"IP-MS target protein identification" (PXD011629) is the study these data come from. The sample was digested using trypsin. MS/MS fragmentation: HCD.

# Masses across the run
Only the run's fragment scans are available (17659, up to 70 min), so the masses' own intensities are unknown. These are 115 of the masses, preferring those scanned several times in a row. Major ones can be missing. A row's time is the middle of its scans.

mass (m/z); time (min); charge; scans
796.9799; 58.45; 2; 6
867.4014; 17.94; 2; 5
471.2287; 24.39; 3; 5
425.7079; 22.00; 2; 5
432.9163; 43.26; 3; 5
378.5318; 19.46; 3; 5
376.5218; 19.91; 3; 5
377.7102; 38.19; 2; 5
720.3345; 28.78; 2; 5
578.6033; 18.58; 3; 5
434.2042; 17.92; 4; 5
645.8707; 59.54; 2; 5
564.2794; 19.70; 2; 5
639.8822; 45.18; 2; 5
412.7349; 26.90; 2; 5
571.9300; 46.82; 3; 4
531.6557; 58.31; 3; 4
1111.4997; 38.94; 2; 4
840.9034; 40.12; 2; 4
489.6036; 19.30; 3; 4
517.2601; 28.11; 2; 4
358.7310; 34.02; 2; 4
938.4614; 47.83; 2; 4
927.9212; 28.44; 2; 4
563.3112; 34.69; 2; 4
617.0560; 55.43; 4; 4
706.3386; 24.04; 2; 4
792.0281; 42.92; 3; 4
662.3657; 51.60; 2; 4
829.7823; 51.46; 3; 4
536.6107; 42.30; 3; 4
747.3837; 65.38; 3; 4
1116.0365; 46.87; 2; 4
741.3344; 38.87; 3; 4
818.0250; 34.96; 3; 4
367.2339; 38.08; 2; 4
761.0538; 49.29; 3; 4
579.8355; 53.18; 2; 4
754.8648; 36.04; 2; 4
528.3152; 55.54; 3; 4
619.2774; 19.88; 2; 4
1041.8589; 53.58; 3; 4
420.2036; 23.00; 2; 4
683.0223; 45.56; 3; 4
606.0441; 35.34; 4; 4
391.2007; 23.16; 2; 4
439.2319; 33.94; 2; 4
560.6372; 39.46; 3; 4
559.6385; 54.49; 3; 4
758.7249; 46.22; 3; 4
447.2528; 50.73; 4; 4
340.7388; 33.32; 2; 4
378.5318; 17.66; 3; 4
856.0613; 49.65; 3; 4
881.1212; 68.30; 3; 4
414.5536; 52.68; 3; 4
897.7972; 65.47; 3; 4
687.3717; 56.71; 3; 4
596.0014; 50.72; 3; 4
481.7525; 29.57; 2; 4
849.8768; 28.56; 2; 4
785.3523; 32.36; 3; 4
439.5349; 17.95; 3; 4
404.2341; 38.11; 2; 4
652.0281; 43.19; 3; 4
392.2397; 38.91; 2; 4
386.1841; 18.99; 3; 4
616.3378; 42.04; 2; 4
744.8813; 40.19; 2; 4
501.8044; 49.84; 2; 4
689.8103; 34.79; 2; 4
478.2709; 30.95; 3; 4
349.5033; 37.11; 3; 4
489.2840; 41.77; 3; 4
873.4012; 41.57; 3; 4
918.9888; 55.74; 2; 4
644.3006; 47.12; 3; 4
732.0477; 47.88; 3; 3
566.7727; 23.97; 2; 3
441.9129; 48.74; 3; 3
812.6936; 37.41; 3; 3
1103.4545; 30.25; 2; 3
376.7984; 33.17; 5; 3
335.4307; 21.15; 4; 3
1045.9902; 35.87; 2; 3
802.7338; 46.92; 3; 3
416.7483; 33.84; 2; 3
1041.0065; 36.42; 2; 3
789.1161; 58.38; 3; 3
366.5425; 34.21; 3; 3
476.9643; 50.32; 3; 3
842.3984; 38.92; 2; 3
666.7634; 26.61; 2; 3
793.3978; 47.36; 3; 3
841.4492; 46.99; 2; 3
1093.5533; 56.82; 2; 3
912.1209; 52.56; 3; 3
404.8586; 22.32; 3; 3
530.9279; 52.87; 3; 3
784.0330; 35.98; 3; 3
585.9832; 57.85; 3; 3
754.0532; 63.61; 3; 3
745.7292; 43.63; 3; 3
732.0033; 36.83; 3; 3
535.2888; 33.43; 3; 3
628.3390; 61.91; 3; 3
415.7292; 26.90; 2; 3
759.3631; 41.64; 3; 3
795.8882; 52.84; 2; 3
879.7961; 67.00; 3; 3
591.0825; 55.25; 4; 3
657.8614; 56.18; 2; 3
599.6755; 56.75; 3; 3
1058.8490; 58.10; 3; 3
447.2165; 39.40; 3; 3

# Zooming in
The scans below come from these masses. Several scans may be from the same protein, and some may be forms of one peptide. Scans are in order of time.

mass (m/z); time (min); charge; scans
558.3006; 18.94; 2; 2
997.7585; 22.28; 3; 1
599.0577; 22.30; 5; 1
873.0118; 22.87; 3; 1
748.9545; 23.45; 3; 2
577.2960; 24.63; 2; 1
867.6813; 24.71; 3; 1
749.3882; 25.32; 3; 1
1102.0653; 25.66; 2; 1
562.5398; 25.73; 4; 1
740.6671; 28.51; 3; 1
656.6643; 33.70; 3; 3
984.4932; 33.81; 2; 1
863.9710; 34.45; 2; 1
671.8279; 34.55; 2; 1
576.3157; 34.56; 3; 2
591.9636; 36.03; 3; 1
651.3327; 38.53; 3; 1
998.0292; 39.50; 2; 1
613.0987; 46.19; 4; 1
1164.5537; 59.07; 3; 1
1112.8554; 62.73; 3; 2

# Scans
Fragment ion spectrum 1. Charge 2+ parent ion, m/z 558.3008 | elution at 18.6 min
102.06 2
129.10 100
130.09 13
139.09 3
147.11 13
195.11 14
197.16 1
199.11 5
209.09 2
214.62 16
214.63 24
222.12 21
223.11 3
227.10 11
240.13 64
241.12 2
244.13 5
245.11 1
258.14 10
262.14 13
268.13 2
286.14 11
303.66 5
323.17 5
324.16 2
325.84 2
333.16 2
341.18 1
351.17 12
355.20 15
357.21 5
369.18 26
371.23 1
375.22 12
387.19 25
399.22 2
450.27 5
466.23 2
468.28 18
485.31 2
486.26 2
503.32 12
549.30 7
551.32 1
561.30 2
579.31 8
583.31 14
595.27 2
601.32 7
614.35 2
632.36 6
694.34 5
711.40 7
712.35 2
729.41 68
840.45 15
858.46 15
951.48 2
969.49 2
What each peak is:
- y1-H2O+, 129.10
- y6+, 729.41
- b2-H2O+, 240.13
- b3-H2O+, 369.18
- b3+, 387.19
- int. PEKL, 468.28
- int. KEP, 355.20
- y7+, 858.46
- y7-H2O+, 840.45
- int. PEKLD, 583.31
- y1-NH3+, 130.09
- y1+, 147.11
- y2+, 262.14
- y4+, 503.32
- y3+, 375.22
- int. EP, 227.10
- b2+, 258.14
- y6-H2O+, 711.40
- parent-H2O++, 549.30
- y5+, 632.36
- int. EP-CO, 199.11
- y3-H2O+, 357.21
- y2-H2O+, 244.13
- b2-NH3+, 241.12
- a1+, 102.06
- b8-H2O+, 951.48
- int. EP-H2O, 209.09
- int. EKLD, 486.26
- b4-H2O+, 466.23
- y4-H2O+, 485.31
- y5-H2O+, 614.35
- b8+, 969.49
- b5-H2O+, 595.27
- y2-NH3+, 245.11
- int. EKL, 371.23
ID: EKEPEKLDK
Match probability: 0.99
Alternatives: n/a

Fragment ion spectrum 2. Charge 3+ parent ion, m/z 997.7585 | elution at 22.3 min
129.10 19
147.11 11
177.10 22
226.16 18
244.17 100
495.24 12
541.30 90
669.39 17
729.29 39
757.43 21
What each peak is:
- y2+, 244.17
- y5+, 541.30
- b6+, 729.29
- a2+, 177.10
- y1-H2O+, 129.10
- y2-H2O+, 226.16
- y6+, 669.39
- y1+, 147.11
ID: GFEEEHKDSDDDSSDDEQEKKPEAPK
Match probability: 0.60
Alternatives: n/a

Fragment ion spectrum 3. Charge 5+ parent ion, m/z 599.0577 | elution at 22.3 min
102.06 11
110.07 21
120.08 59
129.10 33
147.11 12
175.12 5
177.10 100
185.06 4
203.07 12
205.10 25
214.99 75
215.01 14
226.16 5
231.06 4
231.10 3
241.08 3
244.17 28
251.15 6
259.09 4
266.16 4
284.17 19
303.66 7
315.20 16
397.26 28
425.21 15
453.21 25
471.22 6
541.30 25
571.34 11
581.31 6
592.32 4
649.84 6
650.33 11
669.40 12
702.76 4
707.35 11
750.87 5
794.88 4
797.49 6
What each peak is:
- a2+, 177.10
- imm F, 120.08
- y1-H2O+, 129.10
- y2+, 244.17
- y5+, 541.30
- b2+, 205.10
- imm H, 110.07
- y3+, 315.20
- y6+, 669.40
- int. DS, 203.07
- y1+, 147.11
- imm E, 102.06
- y12++, 707.35
- y11++, 649.84
- y7+, 797.49
- y13++, 750.87
- y2-H2O+, 226.16
- y10++, 592.32
- int. EE, 259.09
- b12++, 702.76
- int. DS-H2O, 185.06
- int. HK, 266.16
- int. DD, 231.06
- int. EE-CO, 231.10
- int. EE-H2O, 241.08
ID: GFEEEHKDSDDDSSDDEQEKKPEAPK
Match probability: 0.90
Alternatives: n/a

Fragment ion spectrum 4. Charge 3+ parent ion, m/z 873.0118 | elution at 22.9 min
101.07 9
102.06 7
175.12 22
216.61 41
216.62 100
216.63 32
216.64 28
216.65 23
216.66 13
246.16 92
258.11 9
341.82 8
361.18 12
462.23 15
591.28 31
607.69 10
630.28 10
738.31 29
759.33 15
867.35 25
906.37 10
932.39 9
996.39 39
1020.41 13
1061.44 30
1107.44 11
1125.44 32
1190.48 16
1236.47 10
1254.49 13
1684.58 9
What each peak is:
- y2+, 246.16
- y8+, 996.39
- y9+, 1125.44
- y5+, 591.28
- y9-CH4SO+, 1061.44
- y6+, 738.31
- y7+, 867.35
- y1+, 175.12
- y10-CH4SO+, 1190.48
- y4+, 462.23
- b6+, 759.33
- b8+, 1020.41
- y10+, 1254.49
- y3+, 361.18
- b9+, 1107.44
- b7+, 906.37
- y10-H2O+, 1236.47
- b5+, 630.28
- imm Q, 101.07
- y8-CH4SO+, 932.39
- int. QE, 258.11
- a1+, 102.06
ID: ESRQEEM(+15.99)NSQQEEEEM(+15.99)ETDAR
Match probability: 0.99
Alternatives: n/a

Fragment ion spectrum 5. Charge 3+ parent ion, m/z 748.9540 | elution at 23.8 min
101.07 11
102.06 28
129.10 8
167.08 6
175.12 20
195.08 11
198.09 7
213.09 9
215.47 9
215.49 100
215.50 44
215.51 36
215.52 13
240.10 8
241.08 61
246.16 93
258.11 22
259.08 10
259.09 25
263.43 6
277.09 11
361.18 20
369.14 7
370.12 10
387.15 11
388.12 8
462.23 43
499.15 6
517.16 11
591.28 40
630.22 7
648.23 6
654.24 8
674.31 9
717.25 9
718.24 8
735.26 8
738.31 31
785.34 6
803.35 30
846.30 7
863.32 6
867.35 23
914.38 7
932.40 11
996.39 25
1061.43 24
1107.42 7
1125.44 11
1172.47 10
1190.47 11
Compared with scan 4, this peptide measures about 372.17 Da lighter. The peaks in common include that scan's y2+, y3+, y4+, y5+, y6+, y7+, y8+ and y9+. Moved by the same mass: that scan's b5+ to 258.11 (b2+ here), b6+ to 387.15 (b3+ here), b8+ to 648.23 (b5+ here), b9+ to 735.26 (b6+ here).
What each peak is:
- y2+, 246.16
- b2-NH3+, 241.08
- y4+, 462.23
- y5+, 591.28
- y6+, 738.31
- y7-CH4SO+, 803.35
- imm E, 102.06
- y8+, 996.39
- int. EE, 259.09
- y9-CH4SO+, 1061.43
- y7+, 867.35
- b2+, 258.11
- y3+, 361.18
- y1+, 175.12
- y8-CH4SO+, 932.40
- b3+, 387.15
- int. EM(+15.99), 277.09
- b4-NH3+, 517.16
- a1+, 101.07
- y9+, 1125.44
- y10-CH4SO+, 1190.47
- b3-NH3+, 370.12
- int. EM(+15.99)-H2O, 259.08
- b6-H2O+, 717.25
- y6-CH4SO+, 674.31
- b2-H2O+, 240.10
- b6-NH3+, 718.24
- b6+, 735.26
- b3-H2O+, 369.14
- b5-H2O+, 630.22
- b7-NH3+, 846.30
- y9-H2O+, 1107.42
- b7+, 863.32
- b5+, 648.23
ID: QEEM(+15.99)NSQQEEEEM(+15.99)ETDAR
Match probability: 0.99
Alternatives: n/a

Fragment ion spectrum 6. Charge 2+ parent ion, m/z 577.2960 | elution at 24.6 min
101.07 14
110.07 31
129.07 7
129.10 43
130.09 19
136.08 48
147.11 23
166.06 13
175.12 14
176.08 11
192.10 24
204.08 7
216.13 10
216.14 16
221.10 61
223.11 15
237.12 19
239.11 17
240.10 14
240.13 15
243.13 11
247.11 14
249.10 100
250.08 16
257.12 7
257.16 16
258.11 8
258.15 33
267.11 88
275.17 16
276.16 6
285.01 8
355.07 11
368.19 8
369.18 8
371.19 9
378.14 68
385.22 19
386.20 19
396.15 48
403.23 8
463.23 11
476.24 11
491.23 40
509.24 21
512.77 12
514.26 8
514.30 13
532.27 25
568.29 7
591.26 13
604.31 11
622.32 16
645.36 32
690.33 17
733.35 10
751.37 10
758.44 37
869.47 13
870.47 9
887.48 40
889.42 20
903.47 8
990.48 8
What each peak is:
- b2-H2O+, 249.10
- b2+, 267.11
- b3-H2O+, 378.14
- b3+, 396.15
- y1-H2O+, 129.10
- b4-H2O+, 491.23
- y7+, 887.48
- y6+, 758.44
- y2-NH3+, 258.15
- y5+, 645.36
- imm H, 110.07
- y4+, 532.27
- y1+, 147.11
- b4+, 509.24
- y1-NH3+, 130.09
- y3-NH3+, 386.20
- y3-H2O+, 385.22
- a2+, 239.11
- y2-H2O+, 257.16
- b5+, 622.32
- y2+, 275.17
- int. EQ-H2O, 240.10
- imm Q, 101.07
- y7-H2O+, 869.47
- y8++, 512.77
- b5-H2O+, 604.31
- int. EL, 243.13
- b6-H2O+, 733.35
- b6+, 751.37
- int. LEQ, 371.19
- y7-NH3+, 870.47
- y3+, 403.23
- y4-H2O+, 514.26
- int. EQ, 258.11
- int. QQ, 257.12
- parent-H2O++, 568.29
ID: EHELLEQQK
Match probability: 0.99
Alternatives: n/a

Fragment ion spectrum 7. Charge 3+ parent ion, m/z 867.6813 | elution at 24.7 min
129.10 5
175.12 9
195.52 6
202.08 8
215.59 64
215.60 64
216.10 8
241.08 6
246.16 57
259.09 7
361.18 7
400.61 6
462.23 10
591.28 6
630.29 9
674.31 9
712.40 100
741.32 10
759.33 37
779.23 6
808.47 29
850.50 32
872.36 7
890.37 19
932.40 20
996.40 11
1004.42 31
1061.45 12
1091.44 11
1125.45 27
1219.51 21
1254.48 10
Against scan 4, this peptide measures about 15.99 Da lighter. Recurring here: that scan's y1+, y2+, y3+, y4+, y5+, y8+, y9+ and y10+. Moved by the same mass: that scan's b7+ to 890.37, b8+ to 1004.42, b9+ to 1091.44.
What each peak is:
- y2+, 246.16
- b6+, 759.33
- b8+, 1004.42
- y9+, 1125.45
- b10+, 1219.51
- y8-CH4SO+, 932.40
- b7+, 890.37
- y9-CH4SO+, 1061.45
- y8+, 996.40
- b9+, 1091.44
- b6-H2O+, 741.32
- y4+, 462.23
- y10+, 1254.48
- y1+, 175.12
- b5+, 630.29
- y6-CH4SO+, 674.31
- int. NS, 202.08
- int. SQ, 216.10
- y3+, 361.18
- int. EE, 259.09
- b7-H2O+, 872.36
- int. EE-H2O, 241.08
- y5+, 591.28
ID: ESRQEEMNSQQEEEEM(+15.99)ETDAR
Match probability: 0.99
Alternatives: n/a

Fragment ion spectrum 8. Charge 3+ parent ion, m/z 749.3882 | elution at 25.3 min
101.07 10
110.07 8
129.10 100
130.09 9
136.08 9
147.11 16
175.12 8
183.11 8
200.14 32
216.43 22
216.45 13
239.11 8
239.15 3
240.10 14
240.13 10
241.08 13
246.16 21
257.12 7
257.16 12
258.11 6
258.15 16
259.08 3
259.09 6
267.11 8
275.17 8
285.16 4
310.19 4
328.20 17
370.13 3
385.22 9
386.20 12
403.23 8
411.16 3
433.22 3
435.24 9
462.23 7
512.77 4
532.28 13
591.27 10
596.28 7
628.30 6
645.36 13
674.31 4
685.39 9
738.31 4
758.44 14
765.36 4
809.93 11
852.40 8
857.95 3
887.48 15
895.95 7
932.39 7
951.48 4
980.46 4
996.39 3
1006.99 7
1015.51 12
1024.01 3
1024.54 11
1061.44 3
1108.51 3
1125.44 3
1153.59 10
Against scan 6, the neutral mass is about 1092.57 Da heavier. Shared peaks include scan 6's y1+, y2+, y3+, y4+, y5+, y6+, y7+ and y8++.
What each peak is:
- y1-H2O+, 129.10
- b2+, 200.14
- b3+, 328.20
- y2-NH3+, 258.15
- y1+, 147.11
- y7+, 887.48
- y6+, 758.44
- int. EQ-H2O, 240.10
- y4+, 532.28
- y5+, 645.36
- y17-NH3++, 1015.51
- y2-H2O+, 257.16
- y3-NH3+, 386.20
- y13++, 809.93
- y8+, 1024.54
- imm Q, 101.07
- y9+, 1153.59
- y3-H2O+, 385.22
- y7-H2O++, 435.24
- y1-NH3+, 130.09
- y3+, 403.23
- int. EH-CO, 239.11
- imm H, 110.07
- int. EH, 267.11
- y2+, 275.17
- b8+, 852.40
- b2-NH3+, 183.11
- int. QQ, 257.12
- y15++, 895.95
- int. EQ, 258.11
- b6+, 628.30
- y16-NH3++, 951.48
- y8++, 512.77
- b7+, 765.36
- b3-H2O+, 310.19
- y17++, 1024.01
- b15++, 857.95
ID: AKQQGDHSLKEHELLEQQK
Match probability: 0.99
Alternatives: n/a

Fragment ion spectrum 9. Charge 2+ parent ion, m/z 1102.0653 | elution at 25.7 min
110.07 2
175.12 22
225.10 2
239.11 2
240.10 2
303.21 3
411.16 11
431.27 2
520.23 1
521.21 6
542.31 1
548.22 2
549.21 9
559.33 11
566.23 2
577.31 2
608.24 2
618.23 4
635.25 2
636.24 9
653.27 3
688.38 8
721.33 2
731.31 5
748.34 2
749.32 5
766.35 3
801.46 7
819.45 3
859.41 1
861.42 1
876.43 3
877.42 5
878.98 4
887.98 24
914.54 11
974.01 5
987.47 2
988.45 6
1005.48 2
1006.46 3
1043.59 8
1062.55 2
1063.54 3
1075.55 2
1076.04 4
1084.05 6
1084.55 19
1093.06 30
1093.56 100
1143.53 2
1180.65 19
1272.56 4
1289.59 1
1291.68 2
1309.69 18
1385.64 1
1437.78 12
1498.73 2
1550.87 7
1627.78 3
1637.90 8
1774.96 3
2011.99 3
What each peak is:
- parent-NH3++, 1093.56
- parent-H2O++, 1093.06
- y14++, 887.98
- y1+, 175.12
- y9+, 1180.65
- y10+, 1309.69
- y11+, 1437.78
- y4+, 559.33
- b4-H2O+, 411.16
- y7+, 914.54
- b5-NH3+, 549.21
- b6-NH3+, 636.24
- y8+, 1043.59
- y5+, 688.38
- y13+, 1637.90
- y12+, 1550.87
- y6+, 801.46
- y16++, 974.01
- b8-NH3+, 877.42
- b7-NH3+, 749.32
- y14-H2O++, 878.98
- b11-NH3+, 1272.56
- y14+, 1774.96
- b14-NH3+, 1627.78
- y2+, 303.21
- b17-NH3+, 2011.99
- y13++, 819.45
- b7+, 766.35
- b8-H2O+, 876.43
- b6+, 653.27
- b9-NH3+, 1006.46
- y3+, 431.27
- b7-H2O+, 748.34
- b5-H2O+, 548.22
- b10-NH3+, 1143.53
- b5+, 566.23
- b13-NH3+, 1498.73
- b9-H2O+, 1005.48
- imm H, 110.07
- int. HS, 225.10
- b2-H2O+, 239.11
- y10-H2O+, 1291.68
- b6-H2O+, 635.25
- b2-NH3+, 240.10
- b12-NH3+, 1385.64
- y4-NH3+, 542.31
- b11+, 1289.59
ID: QQGDHSLKEHELLEQQKR
Match probability: 0.99
Alternatives: n/a

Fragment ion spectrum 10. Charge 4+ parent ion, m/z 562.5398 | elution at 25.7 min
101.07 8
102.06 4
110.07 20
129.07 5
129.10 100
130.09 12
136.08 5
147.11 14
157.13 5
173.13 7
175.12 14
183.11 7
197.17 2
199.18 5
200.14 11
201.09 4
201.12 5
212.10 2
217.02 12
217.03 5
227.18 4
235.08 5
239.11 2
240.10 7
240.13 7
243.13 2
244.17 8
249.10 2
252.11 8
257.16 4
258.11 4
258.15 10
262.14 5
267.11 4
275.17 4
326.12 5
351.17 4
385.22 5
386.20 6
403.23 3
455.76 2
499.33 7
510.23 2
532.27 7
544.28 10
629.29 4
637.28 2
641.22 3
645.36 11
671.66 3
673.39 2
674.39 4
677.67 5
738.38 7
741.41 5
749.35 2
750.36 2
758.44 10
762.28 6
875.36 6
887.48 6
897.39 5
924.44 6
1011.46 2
Relative to scan 8, the neutral mass is about 0.99 Da heavier. Recurring here: that scan's b2+, y1+, y2+, y3+, y4+, y5+, y6+ and y7+. Shifted by that mass: that scan's b6+ to 629.29.
What each peak is:
- y1-H2O+, 129.10
- imm H, 110.07
- y1+, 147.11
- y1-NH3+, 130.09
- b2+, 200.14
- y5+, 645.36
- y6+, 758.44
- y2-NH3+, 258.15
- imm Q, 101.07
- y4+, 532.27
- b2-NH3+, 183.11
- y7+, 887.48
- y3-NH3+, 386.20
- y3-H2O+, 385.22
- y2+, 275.17
- b6+, 629.29
- y2-H2O+, 257.16
- imm E, 102.06
- y3+, 403.23
ID: AKQQ(+0.98)GDHSLKEHELLEQQK
Match probability: 0.50
Alternatives: AKQ(+0.98)QGDHSLKEHELLEQQK, 0.45

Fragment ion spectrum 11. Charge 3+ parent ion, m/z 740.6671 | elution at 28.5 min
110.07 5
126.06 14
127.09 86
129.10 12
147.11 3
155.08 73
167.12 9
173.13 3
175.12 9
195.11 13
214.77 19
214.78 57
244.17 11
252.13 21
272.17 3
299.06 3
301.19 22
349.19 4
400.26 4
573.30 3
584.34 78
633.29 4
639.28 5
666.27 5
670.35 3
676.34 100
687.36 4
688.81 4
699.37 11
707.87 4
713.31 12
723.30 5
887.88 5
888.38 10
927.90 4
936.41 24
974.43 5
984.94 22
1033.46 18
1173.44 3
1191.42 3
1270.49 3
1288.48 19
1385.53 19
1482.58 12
What each peak is:
- a2+, 127.09
- y6+, 584.34
- b2+, 155.08
- y17++, 936.41
- y18++, 984.94
- y3+, 301.19
- b3+, 252.13
- y19++, 1033.46
- int. PP, 195.11
- y1-H2O+, 129.10
- y2+, 244.17
- y7+, 699.37
- int. PP-CO, 167.12
- y16++, 887.88
- y4+, 400.26
- y17-NH3++, 927.90
- y12++, 688.81
- b4+, 349.19
- y1+, 147.11
ID: GPPPPPGDENREM(+31.99)DDPSVGPK
Match probability: 0.85
Alternatives: n/a

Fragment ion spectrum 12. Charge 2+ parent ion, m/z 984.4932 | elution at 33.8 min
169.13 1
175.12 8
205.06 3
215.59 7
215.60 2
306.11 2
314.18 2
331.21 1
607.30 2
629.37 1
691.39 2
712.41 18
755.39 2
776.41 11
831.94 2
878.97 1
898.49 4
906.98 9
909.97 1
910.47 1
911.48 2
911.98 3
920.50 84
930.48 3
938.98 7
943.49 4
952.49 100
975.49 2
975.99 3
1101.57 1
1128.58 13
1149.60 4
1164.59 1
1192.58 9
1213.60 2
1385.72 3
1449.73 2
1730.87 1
What each peak is:
- parent-CH4SO++, 952.49
- y7-CH4SO+, 712.41
- b11-CH4SO+, 1128.58
- y7+, 776.41
- b11+, 1192.58
- y1+, 175.12
- y11-CH4SO+, 1149.60
- b2+, 205.06
- parent-H2O++ isotope, 975.99
- b3+, 306.11
- y15++, 831.94
- b7-CH4SO+, 691.39
- y11+, 1213.60
- y13-NH3+, 1449.73
- b7+, 755.39
- parent-H2O++, 975.49
- y11++, 607.30
- y3-NH3+, 314.18
- y3+, 331.21
- a11+, 1164.59
- y6+, 629.37
ID: M(+15.99)GTPVPRPPQDM(+15.99)GQIGVR
Match probability: 0.90
Alternatives: n/a

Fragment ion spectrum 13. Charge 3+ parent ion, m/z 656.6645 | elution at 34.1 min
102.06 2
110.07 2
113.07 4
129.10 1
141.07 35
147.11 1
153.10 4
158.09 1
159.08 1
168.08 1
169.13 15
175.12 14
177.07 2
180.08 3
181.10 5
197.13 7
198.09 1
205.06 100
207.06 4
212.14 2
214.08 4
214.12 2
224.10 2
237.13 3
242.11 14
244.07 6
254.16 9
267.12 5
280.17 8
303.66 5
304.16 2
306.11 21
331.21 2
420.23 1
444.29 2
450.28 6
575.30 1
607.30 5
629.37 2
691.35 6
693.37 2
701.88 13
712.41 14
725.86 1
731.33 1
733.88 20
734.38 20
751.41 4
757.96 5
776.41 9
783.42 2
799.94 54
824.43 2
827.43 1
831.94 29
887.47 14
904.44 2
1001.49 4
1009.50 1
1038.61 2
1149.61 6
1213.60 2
The same neutral mass as scan 12, at another charge and at about the same time. Shared peaks include scan 12's b3+, y1+, y3+, y6+, y7+, y11+, y11++ and y15++.
What each peak is:
- b2+, 205.06
- y15-CH4SO++, 799.94
- b2-CH4SO+, 141.07
- y15++, 831.94
- b3+, 306.11
- y13++ isotope, 734.38
- y13++, 733.88
- int. PV-CO, 169.13
- b3-CH4SO+, 242.11
- y7-CH4SO+, 712.41
- y1+, 175.12
- y13-CH4SO++, 701.88
- int. PR, 254.16
- y7+, 776.41
- int. PV, 197.13
- int. PVPR, 450.28
- y11-CH4SO+, 1149.61
- int. PRPPQD, 691.35
- y11++, 607.30
- y9-H2O+, 1001.49
- y14-CH4SO++, 751.41
- y11+, 1213.60
- y14++, 783.42
- a2+, 177.07
- y4+, 444.29
- y6+, 629.37
- y3+, 331.21
- y11-CH4SO++, 575.30
- int. GT, 159.08
- y8-CH4SO+, 827.43
- y1-NH3+, 158.09
ID: M(+15.99)GTPVPRPPQDM(+15.99)GQIGVR
Match probability: 0.99
Alternatives: n/a

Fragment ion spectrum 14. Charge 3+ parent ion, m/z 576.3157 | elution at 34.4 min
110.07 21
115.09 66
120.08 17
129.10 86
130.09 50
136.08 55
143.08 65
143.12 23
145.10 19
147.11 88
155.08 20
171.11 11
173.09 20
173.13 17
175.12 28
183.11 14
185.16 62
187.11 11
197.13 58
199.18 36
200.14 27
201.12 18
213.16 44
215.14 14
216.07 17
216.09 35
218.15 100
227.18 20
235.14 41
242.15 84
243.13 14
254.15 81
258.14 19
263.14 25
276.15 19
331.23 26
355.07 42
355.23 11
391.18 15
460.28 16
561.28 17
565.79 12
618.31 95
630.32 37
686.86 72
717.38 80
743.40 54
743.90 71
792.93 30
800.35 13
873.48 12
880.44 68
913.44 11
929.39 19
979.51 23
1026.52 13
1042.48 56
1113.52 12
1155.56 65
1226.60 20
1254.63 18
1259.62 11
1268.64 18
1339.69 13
What each peak is:
- y2+, 218.15
- y1+, 147.11
- y1-H2O+, 129.10
- b3+, 242.15
- y6+, 717.38
- y11++, 686.86
- y12++ isotope, 743.90
- a2+, 115.09
- b2+, 143.08
- y12++, 743.40
- y1-NH3+, 130.09
- y10++, 630.32
- y13++, 792.93
- y2-H2O+, 200.14
- y3+, 331.23
- y2-NH3+, 201.12
- y4+, 460.28
- y9++, 565.79
- y7+, 873.48
- b4+, 355.23
- y10+, 1259.62
ID: AAVLLEQERQ(+0.98)QEIAK
Match probability: 0.50
Alternatives: AAVLLEQERQQ(+0.98)EIAK, 0.45

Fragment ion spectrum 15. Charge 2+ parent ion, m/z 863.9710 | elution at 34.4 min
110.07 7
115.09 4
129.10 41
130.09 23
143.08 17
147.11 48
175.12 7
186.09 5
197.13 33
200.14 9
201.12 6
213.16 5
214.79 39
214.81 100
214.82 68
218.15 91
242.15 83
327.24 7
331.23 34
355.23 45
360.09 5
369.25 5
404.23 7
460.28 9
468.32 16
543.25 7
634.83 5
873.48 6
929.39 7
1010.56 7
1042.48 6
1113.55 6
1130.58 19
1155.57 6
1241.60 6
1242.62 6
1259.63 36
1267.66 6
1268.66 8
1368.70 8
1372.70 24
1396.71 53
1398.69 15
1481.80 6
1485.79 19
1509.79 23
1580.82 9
What each peak is:
- y2+, 218.15
- b3+, 242.15
- b12+, 1396.71
- y1+, 147.11
- b4+, 355.23
- y1-H2O+, 129.10
- y10+, 1259.63
- y3+, 331.23
- y11+, 1372.70
- b13+, 1509.79
- y1-NH3+, 130.09
- y12+, 1485.79
- y9+, 1130.58
- b2+, 143.08
- b5+, 468.32
- y2-H2O+, 200.14
- b14+, 1580.82
- y4+, 460.28
- a12+, 1368.70
- b11+ isotope, 1268.66
- b9+, 1010.56
- int. EQER, 543.25
- a4+, 327.24
- y2-NH3+, 201.12
- a13+, 1481.80
- y9-NH3+, 1113.55
- y7+, 873.48
- b11+, 1267.66
- int. VL, 213.16
- a2+, 115.09
ID: AAVLLEQERQQ(+0.98)EIAK
Match probability: 0.55
Alternatives: AAVLLEQERQ(+0.98)QEIAK, 0.45

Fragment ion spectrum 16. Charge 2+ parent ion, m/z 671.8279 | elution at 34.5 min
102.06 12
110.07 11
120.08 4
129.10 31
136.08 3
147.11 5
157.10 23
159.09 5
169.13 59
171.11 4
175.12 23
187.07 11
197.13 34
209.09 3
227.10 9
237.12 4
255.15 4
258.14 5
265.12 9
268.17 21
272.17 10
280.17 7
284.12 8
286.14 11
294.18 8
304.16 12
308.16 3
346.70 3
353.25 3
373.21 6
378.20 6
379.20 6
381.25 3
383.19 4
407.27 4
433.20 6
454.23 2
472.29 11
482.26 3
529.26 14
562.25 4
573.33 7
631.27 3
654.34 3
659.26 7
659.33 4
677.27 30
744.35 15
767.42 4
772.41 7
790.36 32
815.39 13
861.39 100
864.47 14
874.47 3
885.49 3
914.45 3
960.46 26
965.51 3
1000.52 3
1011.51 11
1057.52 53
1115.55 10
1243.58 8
What each peak is:
- y7+, 861.39
- int. PV-CO, 169.13
- y9+, 1057.52
- int. PV, 197.13
- y6+, 790.36
- a2+, 129.10
- y5+, 677.27
- y8+, 960.46
- b2+, 157.10
- y1+, 175.12
- int. PVA, 268.17
- y9++, 529.26
- imm E, 102.06
- y2+, 304.16
- b3+, 286.14
- int. GE, 187.07
- int. EP, 227.10
- int. GEP, 284.12
- y11+, 1243.58
- y5-H2O+, 659.26
- y3+, 433.20
- a3+, 258.14
- b4+, 383.19
- y4+, 562.25
- int. VA, 171.11
- int. PVAL, 381.25
- int. EP-H2O, 209.09
- b5+, 482.26
ID: VGEPVALS(+27.99)EEER
Match probability: 0.90
Alternatives: n/a

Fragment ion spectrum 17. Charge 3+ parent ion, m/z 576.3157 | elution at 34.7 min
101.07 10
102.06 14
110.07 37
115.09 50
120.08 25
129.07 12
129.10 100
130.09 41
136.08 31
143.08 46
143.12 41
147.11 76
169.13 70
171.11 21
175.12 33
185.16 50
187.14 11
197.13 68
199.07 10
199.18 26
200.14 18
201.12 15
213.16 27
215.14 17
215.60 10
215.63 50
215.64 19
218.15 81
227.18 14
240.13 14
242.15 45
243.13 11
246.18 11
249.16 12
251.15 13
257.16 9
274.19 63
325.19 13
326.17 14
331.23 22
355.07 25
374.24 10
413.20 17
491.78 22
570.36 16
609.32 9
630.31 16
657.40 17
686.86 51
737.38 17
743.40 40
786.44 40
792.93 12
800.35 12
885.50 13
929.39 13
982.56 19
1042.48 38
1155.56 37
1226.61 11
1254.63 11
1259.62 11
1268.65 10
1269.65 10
What each peak is:
- y1-H2O+, 129.10
- y2+, 218.15
- y1+, 147.11
- y11++, 686.86
- a2+, 115.09
- b2+, 143.08
- b3+, 242.15
- y1-NH3+, 130.09
- y12++, 743.40
- y3+, 331.23
- y2-H2O+, 200.14
- y10++, 630.31
- y2-NH3+, 201.12
- imm E, 102.06
- y13++, 792.93
- y10+, 1259.62
- imm Q, 101.07
ID: AAVLLEQERQQ(+0.98)EIAK
Match probability: 0.35
Alternatives: AAVLLEQERQ(+0.98)QEIAK, 0.35; AAVLLEQ(+0.98)ERQQEIAK, 0.25

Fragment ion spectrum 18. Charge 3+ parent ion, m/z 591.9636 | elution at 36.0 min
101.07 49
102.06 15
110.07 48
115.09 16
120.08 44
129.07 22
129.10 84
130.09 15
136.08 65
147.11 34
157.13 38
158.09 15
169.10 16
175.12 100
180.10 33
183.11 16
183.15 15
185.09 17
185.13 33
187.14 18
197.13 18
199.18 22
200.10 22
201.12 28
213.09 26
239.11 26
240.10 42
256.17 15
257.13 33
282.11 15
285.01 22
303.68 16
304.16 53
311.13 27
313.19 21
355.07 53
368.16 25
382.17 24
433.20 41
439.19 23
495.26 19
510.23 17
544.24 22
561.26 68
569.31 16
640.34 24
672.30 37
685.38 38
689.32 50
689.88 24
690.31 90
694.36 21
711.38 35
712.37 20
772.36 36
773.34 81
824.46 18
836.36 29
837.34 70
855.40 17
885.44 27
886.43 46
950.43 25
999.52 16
What each peak is:
- y1+, 175.12
- y5+, 690.31
- y6-CH4SO+, 773.34
- y6+, 837.34
- y4+, 561.26
- y2+, 304.16
- imm Q, 101.07
- y7-CH4SO+, 886.43
- y3+, 433.20
- a2+, 157.13
- y5-H2O+, 672.30
- b7+, 711.38
- b2+, 185.13
- y7+, 950.43
- b6+, 640.34
- y4-NH3+, 544.24
- b7-NH3+, 694.36
- b3+, 313.19
- b8+, 824.46
- b5+, 569.31
- y8-CH4SO+, 999.52
- imm E, 102.06
- int. AAL, 256.17
- y1-NH3+, 158.09
ID: LAQQQAALLM(+15.99)Q(+0.98)QEER
Match probability: 0.95
Alternatives: n/a

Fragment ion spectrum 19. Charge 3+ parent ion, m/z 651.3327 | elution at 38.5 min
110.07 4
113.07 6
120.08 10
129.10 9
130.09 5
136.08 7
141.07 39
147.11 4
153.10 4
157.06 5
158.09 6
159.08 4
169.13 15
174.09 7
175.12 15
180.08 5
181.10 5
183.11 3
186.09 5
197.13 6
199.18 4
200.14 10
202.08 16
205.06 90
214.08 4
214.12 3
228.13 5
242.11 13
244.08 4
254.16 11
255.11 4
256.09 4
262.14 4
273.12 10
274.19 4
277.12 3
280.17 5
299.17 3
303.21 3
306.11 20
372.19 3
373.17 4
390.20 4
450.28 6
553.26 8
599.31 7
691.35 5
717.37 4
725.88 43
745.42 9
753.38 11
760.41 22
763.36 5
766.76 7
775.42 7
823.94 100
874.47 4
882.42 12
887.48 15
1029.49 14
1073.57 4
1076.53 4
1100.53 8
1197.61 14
Relative to scan 13, the neutral mass is about 16.00 Da lighter. The peaks in common include that scan's b2+, b3+ and y1+. Moved by the same mass, divided by the ion's charge: scan 13's y7+ to 760.41, y11+ to 1197.61, y11++ to 599.31, y13++ to 725.88, y14++ to 775.42.
What each peak is:
- y15++, 823.94
- b2+, 205.06
- y13++, 725.88
- b2-CH4SO+, 141.07
- y7+, 760.41
- b3+, 306.11
- int. PV-CO, 169.13
- y1+, 175.12
- y11+, 1197.61
- b3-CH4SO+, 242.11
- int. PR, 254.16
- y11++, 599.31
- y14++, 775.42
- y1-NH3+, 158.09
- int. PVPR, 450.28
- int. PV, 197.13
- int. GQ, 186.09
- int. PRPPQD, 691.35
- int. GT, 159.08
- y13-NH3++, 717.37
- y16++, 874.47
- y2+, 274.19
- int. GQI, 299.17
ID: M(+15.99)GTPVPRPPQDMGQIGVR
Match probability: 0.99
Alternatives: n/a

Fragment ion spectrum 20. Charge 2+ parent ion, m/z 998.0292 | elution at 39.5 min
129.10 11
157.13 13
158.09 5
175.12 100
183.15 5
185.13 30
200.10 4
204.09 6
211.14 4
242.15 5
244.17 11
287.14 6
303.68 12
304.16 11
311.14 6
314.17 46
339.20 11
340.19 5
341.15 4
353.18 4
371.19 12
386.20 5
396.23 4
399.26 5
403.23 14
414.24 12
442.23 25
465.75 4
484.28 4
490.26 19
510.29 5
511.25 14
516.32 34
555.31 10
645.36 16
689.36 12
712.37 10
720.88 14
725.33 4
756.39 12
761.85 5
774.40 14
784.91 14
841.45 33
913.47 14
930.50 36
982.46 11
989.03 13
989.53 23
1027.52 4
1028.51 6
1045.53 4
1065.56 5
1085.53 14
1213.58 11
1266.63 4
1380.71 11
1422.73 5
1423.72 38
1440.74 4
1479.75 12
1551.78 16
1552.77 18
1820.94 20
What each peak is:
- y1+, 175.12
- b3+, 314.17
- y12-NH3+, 1423.72
- y7+, 930.50
- y4+, 516.32
- y15++, 841.45
- b2+, 185.13
- parent-H2O++ isotope, 989.53
- b17+, 1820.94
- y14-NH3+ isotope, 1552.77
- y14-NH3+, 1551.78
- y5+, 645.36
- y9-NH3+, 1085.53
- y12++, 720.88
- y3+, 403.23
- int. PIQGN(+0.98), 511.25
- y7-NH3+, 913.47
- y6+, 774.40
- y14++, 784.91
- parent-H2O++, 989.03
- a2+, 157.13
- int. AEIG, 371.19
- b14+, 1479.75
- y13++, 756.39
- int. PIQ, 339.20
- y2+, 304.16
- y10-NH3+, 1213.58
- b6+, 555.31
- y12-NH3++, 712.37
- y2-NH3+, 287.14
- int. PI-CO, 183.15
- y1-NH3+, 158.09
- y3-NH3+, 386.20
- b11+, 1065.56
- int. IQ, 242.15
- y12-H2O+, 1422.73
- y8-H2O+, 1027.52
- b5+, 484.28
- int. PIQG, 396.23
- y12+, 1440.74
- y8+, 1045.53
- int. PI, 211.14
ID: LAEIGAPIQGN(+0.98)REELVER
Match probability: 0.99
Alternatives: n/a

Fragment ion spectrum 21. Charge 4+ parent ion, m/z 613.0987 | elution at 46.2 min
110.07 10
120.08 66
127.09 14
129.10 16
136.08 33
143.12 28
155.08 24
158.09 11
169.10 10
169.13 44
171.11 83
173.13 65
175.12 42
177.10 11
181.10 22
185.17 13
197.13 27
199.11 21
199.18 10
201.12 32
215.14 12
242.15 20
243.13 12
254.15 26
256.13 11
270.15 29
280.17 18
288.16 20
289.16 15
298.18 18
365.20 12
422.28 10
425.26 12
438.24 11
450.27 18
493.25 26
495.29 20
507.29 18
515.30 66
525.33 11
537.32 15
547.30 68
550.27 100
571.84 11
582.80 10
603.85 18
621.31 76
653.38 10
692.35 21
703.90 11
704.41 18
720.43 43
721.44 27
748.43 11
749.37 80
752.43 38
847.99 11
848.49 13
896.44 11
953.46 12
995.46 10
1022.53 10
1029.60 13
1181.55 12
What each peak is:
- b2+, 171.11
- y10++, 547.30
- y10-CH4SO++, 515.30
- y14-CH4SO++, 720.43
- y1+, 175.12
- y14++, 752.43
- a2+, 143.12
- y6+, 721.44
- int. PVG, 254.15
- b3+, 242.15
- b6+, 495.29
- y11++, 603.85
- int. PTV-H2O, 280.17
- int. PVGPVG, 507.29
- int. PTV, 298.18
- y6-NH3+, 704.41
- int. PVGPV, 450.27
- y10-CH4SO+, 1029.60
- y8++, 425.26
- y10+++, 365.20
- y11-CH4SO++, 571.84
- y13++, 703.90
- y1-NH3+, 158.09
- int. GPT, 256.13
- y4+, 525.33
- b9+, 748.43
- y12++, 653.38
ID: VAAPVGPVGPTPTVLPM(+15.99)GAPVPRPR
Match probability: 0.99
Alternatives: n/a

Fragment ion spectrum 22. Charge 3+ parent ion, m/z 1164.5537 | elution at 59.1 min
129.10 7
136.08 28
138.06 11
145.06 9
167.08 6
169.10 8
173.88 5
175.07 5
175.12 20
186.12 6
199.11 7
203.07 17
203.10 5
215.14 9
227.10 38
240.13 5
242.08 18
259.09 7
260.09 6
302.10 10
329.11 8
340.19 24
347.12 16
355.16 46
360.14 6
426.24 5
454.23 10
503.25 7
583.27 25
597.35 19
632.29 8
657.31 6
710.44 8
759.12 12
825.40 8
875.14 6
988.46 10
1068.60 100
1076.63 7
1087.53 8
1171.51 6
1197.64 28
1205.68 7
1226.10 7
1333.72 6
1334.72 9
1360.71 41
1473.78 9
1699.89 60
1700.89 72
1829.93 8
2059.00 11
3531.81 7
What each peak is:
- y8+, 1068.60
- y13+ isotope, 1700.89
- y13+, 1699.89
- int. PAAD, 355.16
- y10+, 1360.71
- int. EP, 227.10
- y9+, 1197.64
- imm Y, 136.08
- int. PAADVE, 583.27
- int. PEI, 340.19
- y1+, 175.12
- y4+, 597.35
- b3-H2O+, 242.08
- int. SD, 203.07
- b4+, 347.12
- y16+, 2059.00
- int. PAADV, 454.23
- y11+, 1473.78
- b2+, 145.06
- int. PA, 169.10
- b4-H2O+, 329.11
- y5+, 710.44
- int. PEIYE, 632.29
- int. PEIY, 503.25
- int. EP-CO, 199.11
- int. EE, 259.09
- b12+, 1171.51
- int. TEE, 360.14
- b3+, 260.09
- int. PAA, 240.13
- int. SD-CO, 175.07
ID: GSDSPAADVEIEYVTEEPEIYEPNFIFFKR
Match probability: 0.90
Alternatives: n/a

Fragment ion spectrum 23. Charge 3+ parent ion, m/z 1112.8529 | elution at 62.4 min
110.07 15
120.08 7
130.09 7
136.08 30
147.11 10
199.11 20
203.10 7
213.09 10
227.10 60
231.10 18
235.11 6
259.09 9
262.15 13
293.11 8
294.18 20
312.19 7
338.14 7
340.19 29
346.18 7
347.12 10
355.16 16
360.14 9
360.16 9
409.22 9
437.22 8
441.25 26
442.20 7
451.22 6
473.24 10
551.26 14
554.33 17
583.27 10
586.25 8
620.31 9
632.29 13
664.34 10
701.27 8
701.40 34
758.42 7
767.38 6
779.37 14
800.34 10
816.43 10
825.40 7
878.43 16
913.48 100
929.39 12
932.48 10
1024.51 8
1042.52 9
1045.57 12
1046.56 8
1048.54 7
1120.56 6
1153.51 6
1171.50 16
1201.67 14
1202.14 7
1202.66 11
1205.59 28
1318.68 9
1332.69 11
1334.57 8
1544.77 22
Relative to scan 22, the neutral mass is about 155.10 Da lighter. Shared peaks include scan 22's b4+ and b12+. Shifted by that mass: scan 22's y8+ to 913.48 (y7+ here), y9+ to 1042.52 (y8+ here), y10+ to 1205.59 (y9+ here), y11+ to 1318.68 (y10+ here), y13+ to 1544.77 (y12+ here).
What each peak is:
- y7+, 913.48
- int. EP, 227.10
- y5+, 701.40
- imm Y, 136.08
- int. PEI, 340.19
- y9+, 1205.59
- y3+, 441.25
- y12+, 1544.77
- y2+, 294.18
- int. EP-CO, 199.11
- int. TE, 231.10
- y4+, 554.33
- int. PAAD, 355.16
- b12+, 1171.50
- int. PEIYE, 632.29
- b10+, 929.39
- b4+, 347.12
- b9+, 800.34
- int. PN(+0.98), 213.09
- y6+, 816.43
- int. PAADVE, 583.27
- y1+, 147.11
- int. PN(+0.98)FI, 473.24
- int. TEE, 360.14
- y10+, 1318.68
- int. PN(+0.98)F, 360.16
- int. EE, 259.09
- int. PN(+0.98)FIF, 620.31
- y8+, 1042.52
- b7+, 586.25
- int. EY, 293.11
- b8+, 701.27
- y8-H2O+, 1024.51
- b13+, 1334.57
- imm F, 120.08
- int. TE-CO, 203.10
- y1-NH3+, 130.09
- int. PN(+0.98)FIFF, 767.38
- b12-H2O+, 1153.51
ID: GSDSPAADVEIEYVTEEPEIYEPN(+0.98)FIFFK
Match probability: 0.99
Alternatives: n/a

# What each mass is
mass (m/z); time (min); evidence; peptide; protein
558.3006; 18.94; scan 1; EKEPEKLDK; SF3B2
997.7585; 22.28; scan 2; GFEEEHKDSDDDSSDDEQEKKPEAPK (uncertain); SF3B2, if the peptide is right
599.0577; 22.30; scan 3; GFEEEHKDSDDDSSDDEQEKKPEAPK; SF3B2
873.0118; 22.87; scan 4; ESRQEEM(+15.99)NSQQEEEEM(+15.99)ETDAR; SF3B2
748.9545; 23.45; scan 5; QEEM(+15.99)NSQQEEEEM(+15.99)ETDAR; SF3B2
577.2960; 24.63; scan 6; EHELLEQQK; SF3B2
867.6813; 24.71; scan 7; ESRQEEMNSQQEEEEM(+15.99)ETDAR; SF3B2
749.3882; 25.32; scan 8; AKQQGDHSLKEHELLEQQK; SF3B2
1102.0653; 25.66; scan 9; QQGDHSLKEHELLEQQKR; SF3B2
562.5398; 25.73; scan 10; AKQQ(+0.98)GDHSLKEHELLEQQK (site uncertain); SF3B2
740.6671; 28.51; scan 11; GPPPPPGDENREM(+31.99)DDPSVGPK; SF3B2
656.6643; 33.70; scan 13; M(+15.99)GTPVPRPPQDM(+15.99)GQIGVR; SF3B2
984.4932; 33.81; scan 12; M(+15.99)GTPVPRPPQDM(+15.99)GQIGVR; SF3B2
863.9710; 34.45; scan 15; AAVLLEQERQQ(+0.98)EIAK (site uncertain); SF3B2
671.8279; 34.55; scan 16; VGEPVALS(+27.99)EEER; SF3B2
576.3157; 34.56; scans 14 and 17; AAVLLEQERQ(+0.98)QEIAK (site uncertain); SF3B2
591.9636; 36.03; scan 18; LAQQQAALLM(+15.99)Q(+0.98)QEER; SF3B2
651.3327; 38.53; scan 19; M(+15.99)GTPVPRPPQDMGQIGVR; SF3B2
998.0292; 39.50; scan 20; LAEIGAPIQGN(+0.98)REELVER; SF3B2
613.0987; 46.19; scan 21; VAAPVGPVGPTPTVLPM(+15.99)GAPVPRPR; SF3B2
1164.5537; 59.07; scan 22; GSDSPAADVEIEYVTEEPEIYEPNFIFFKR; SF3B2
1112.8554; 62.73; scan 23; GSDSPAADVEIEYVTEEPEIYEPN(+0.98)FIFFK; SF3B2

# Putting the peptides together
- Scans 1, 3, 4, 5, 6, 7, 8, 9, 10, 11, 12, 13, 14, 15, 16, 17, 18, 19, 20, 21, 22 and 23: 16 peptides of Splicing factor 3B subunit 2 (SF3B2, Q13435, Homo sapiens). These scans cover residues 36-53, 135-146, 149-216, 223-268, 281-301, 359-388, 404-412 and 423-448 of its 895 residues. Scan 2 may belong here too.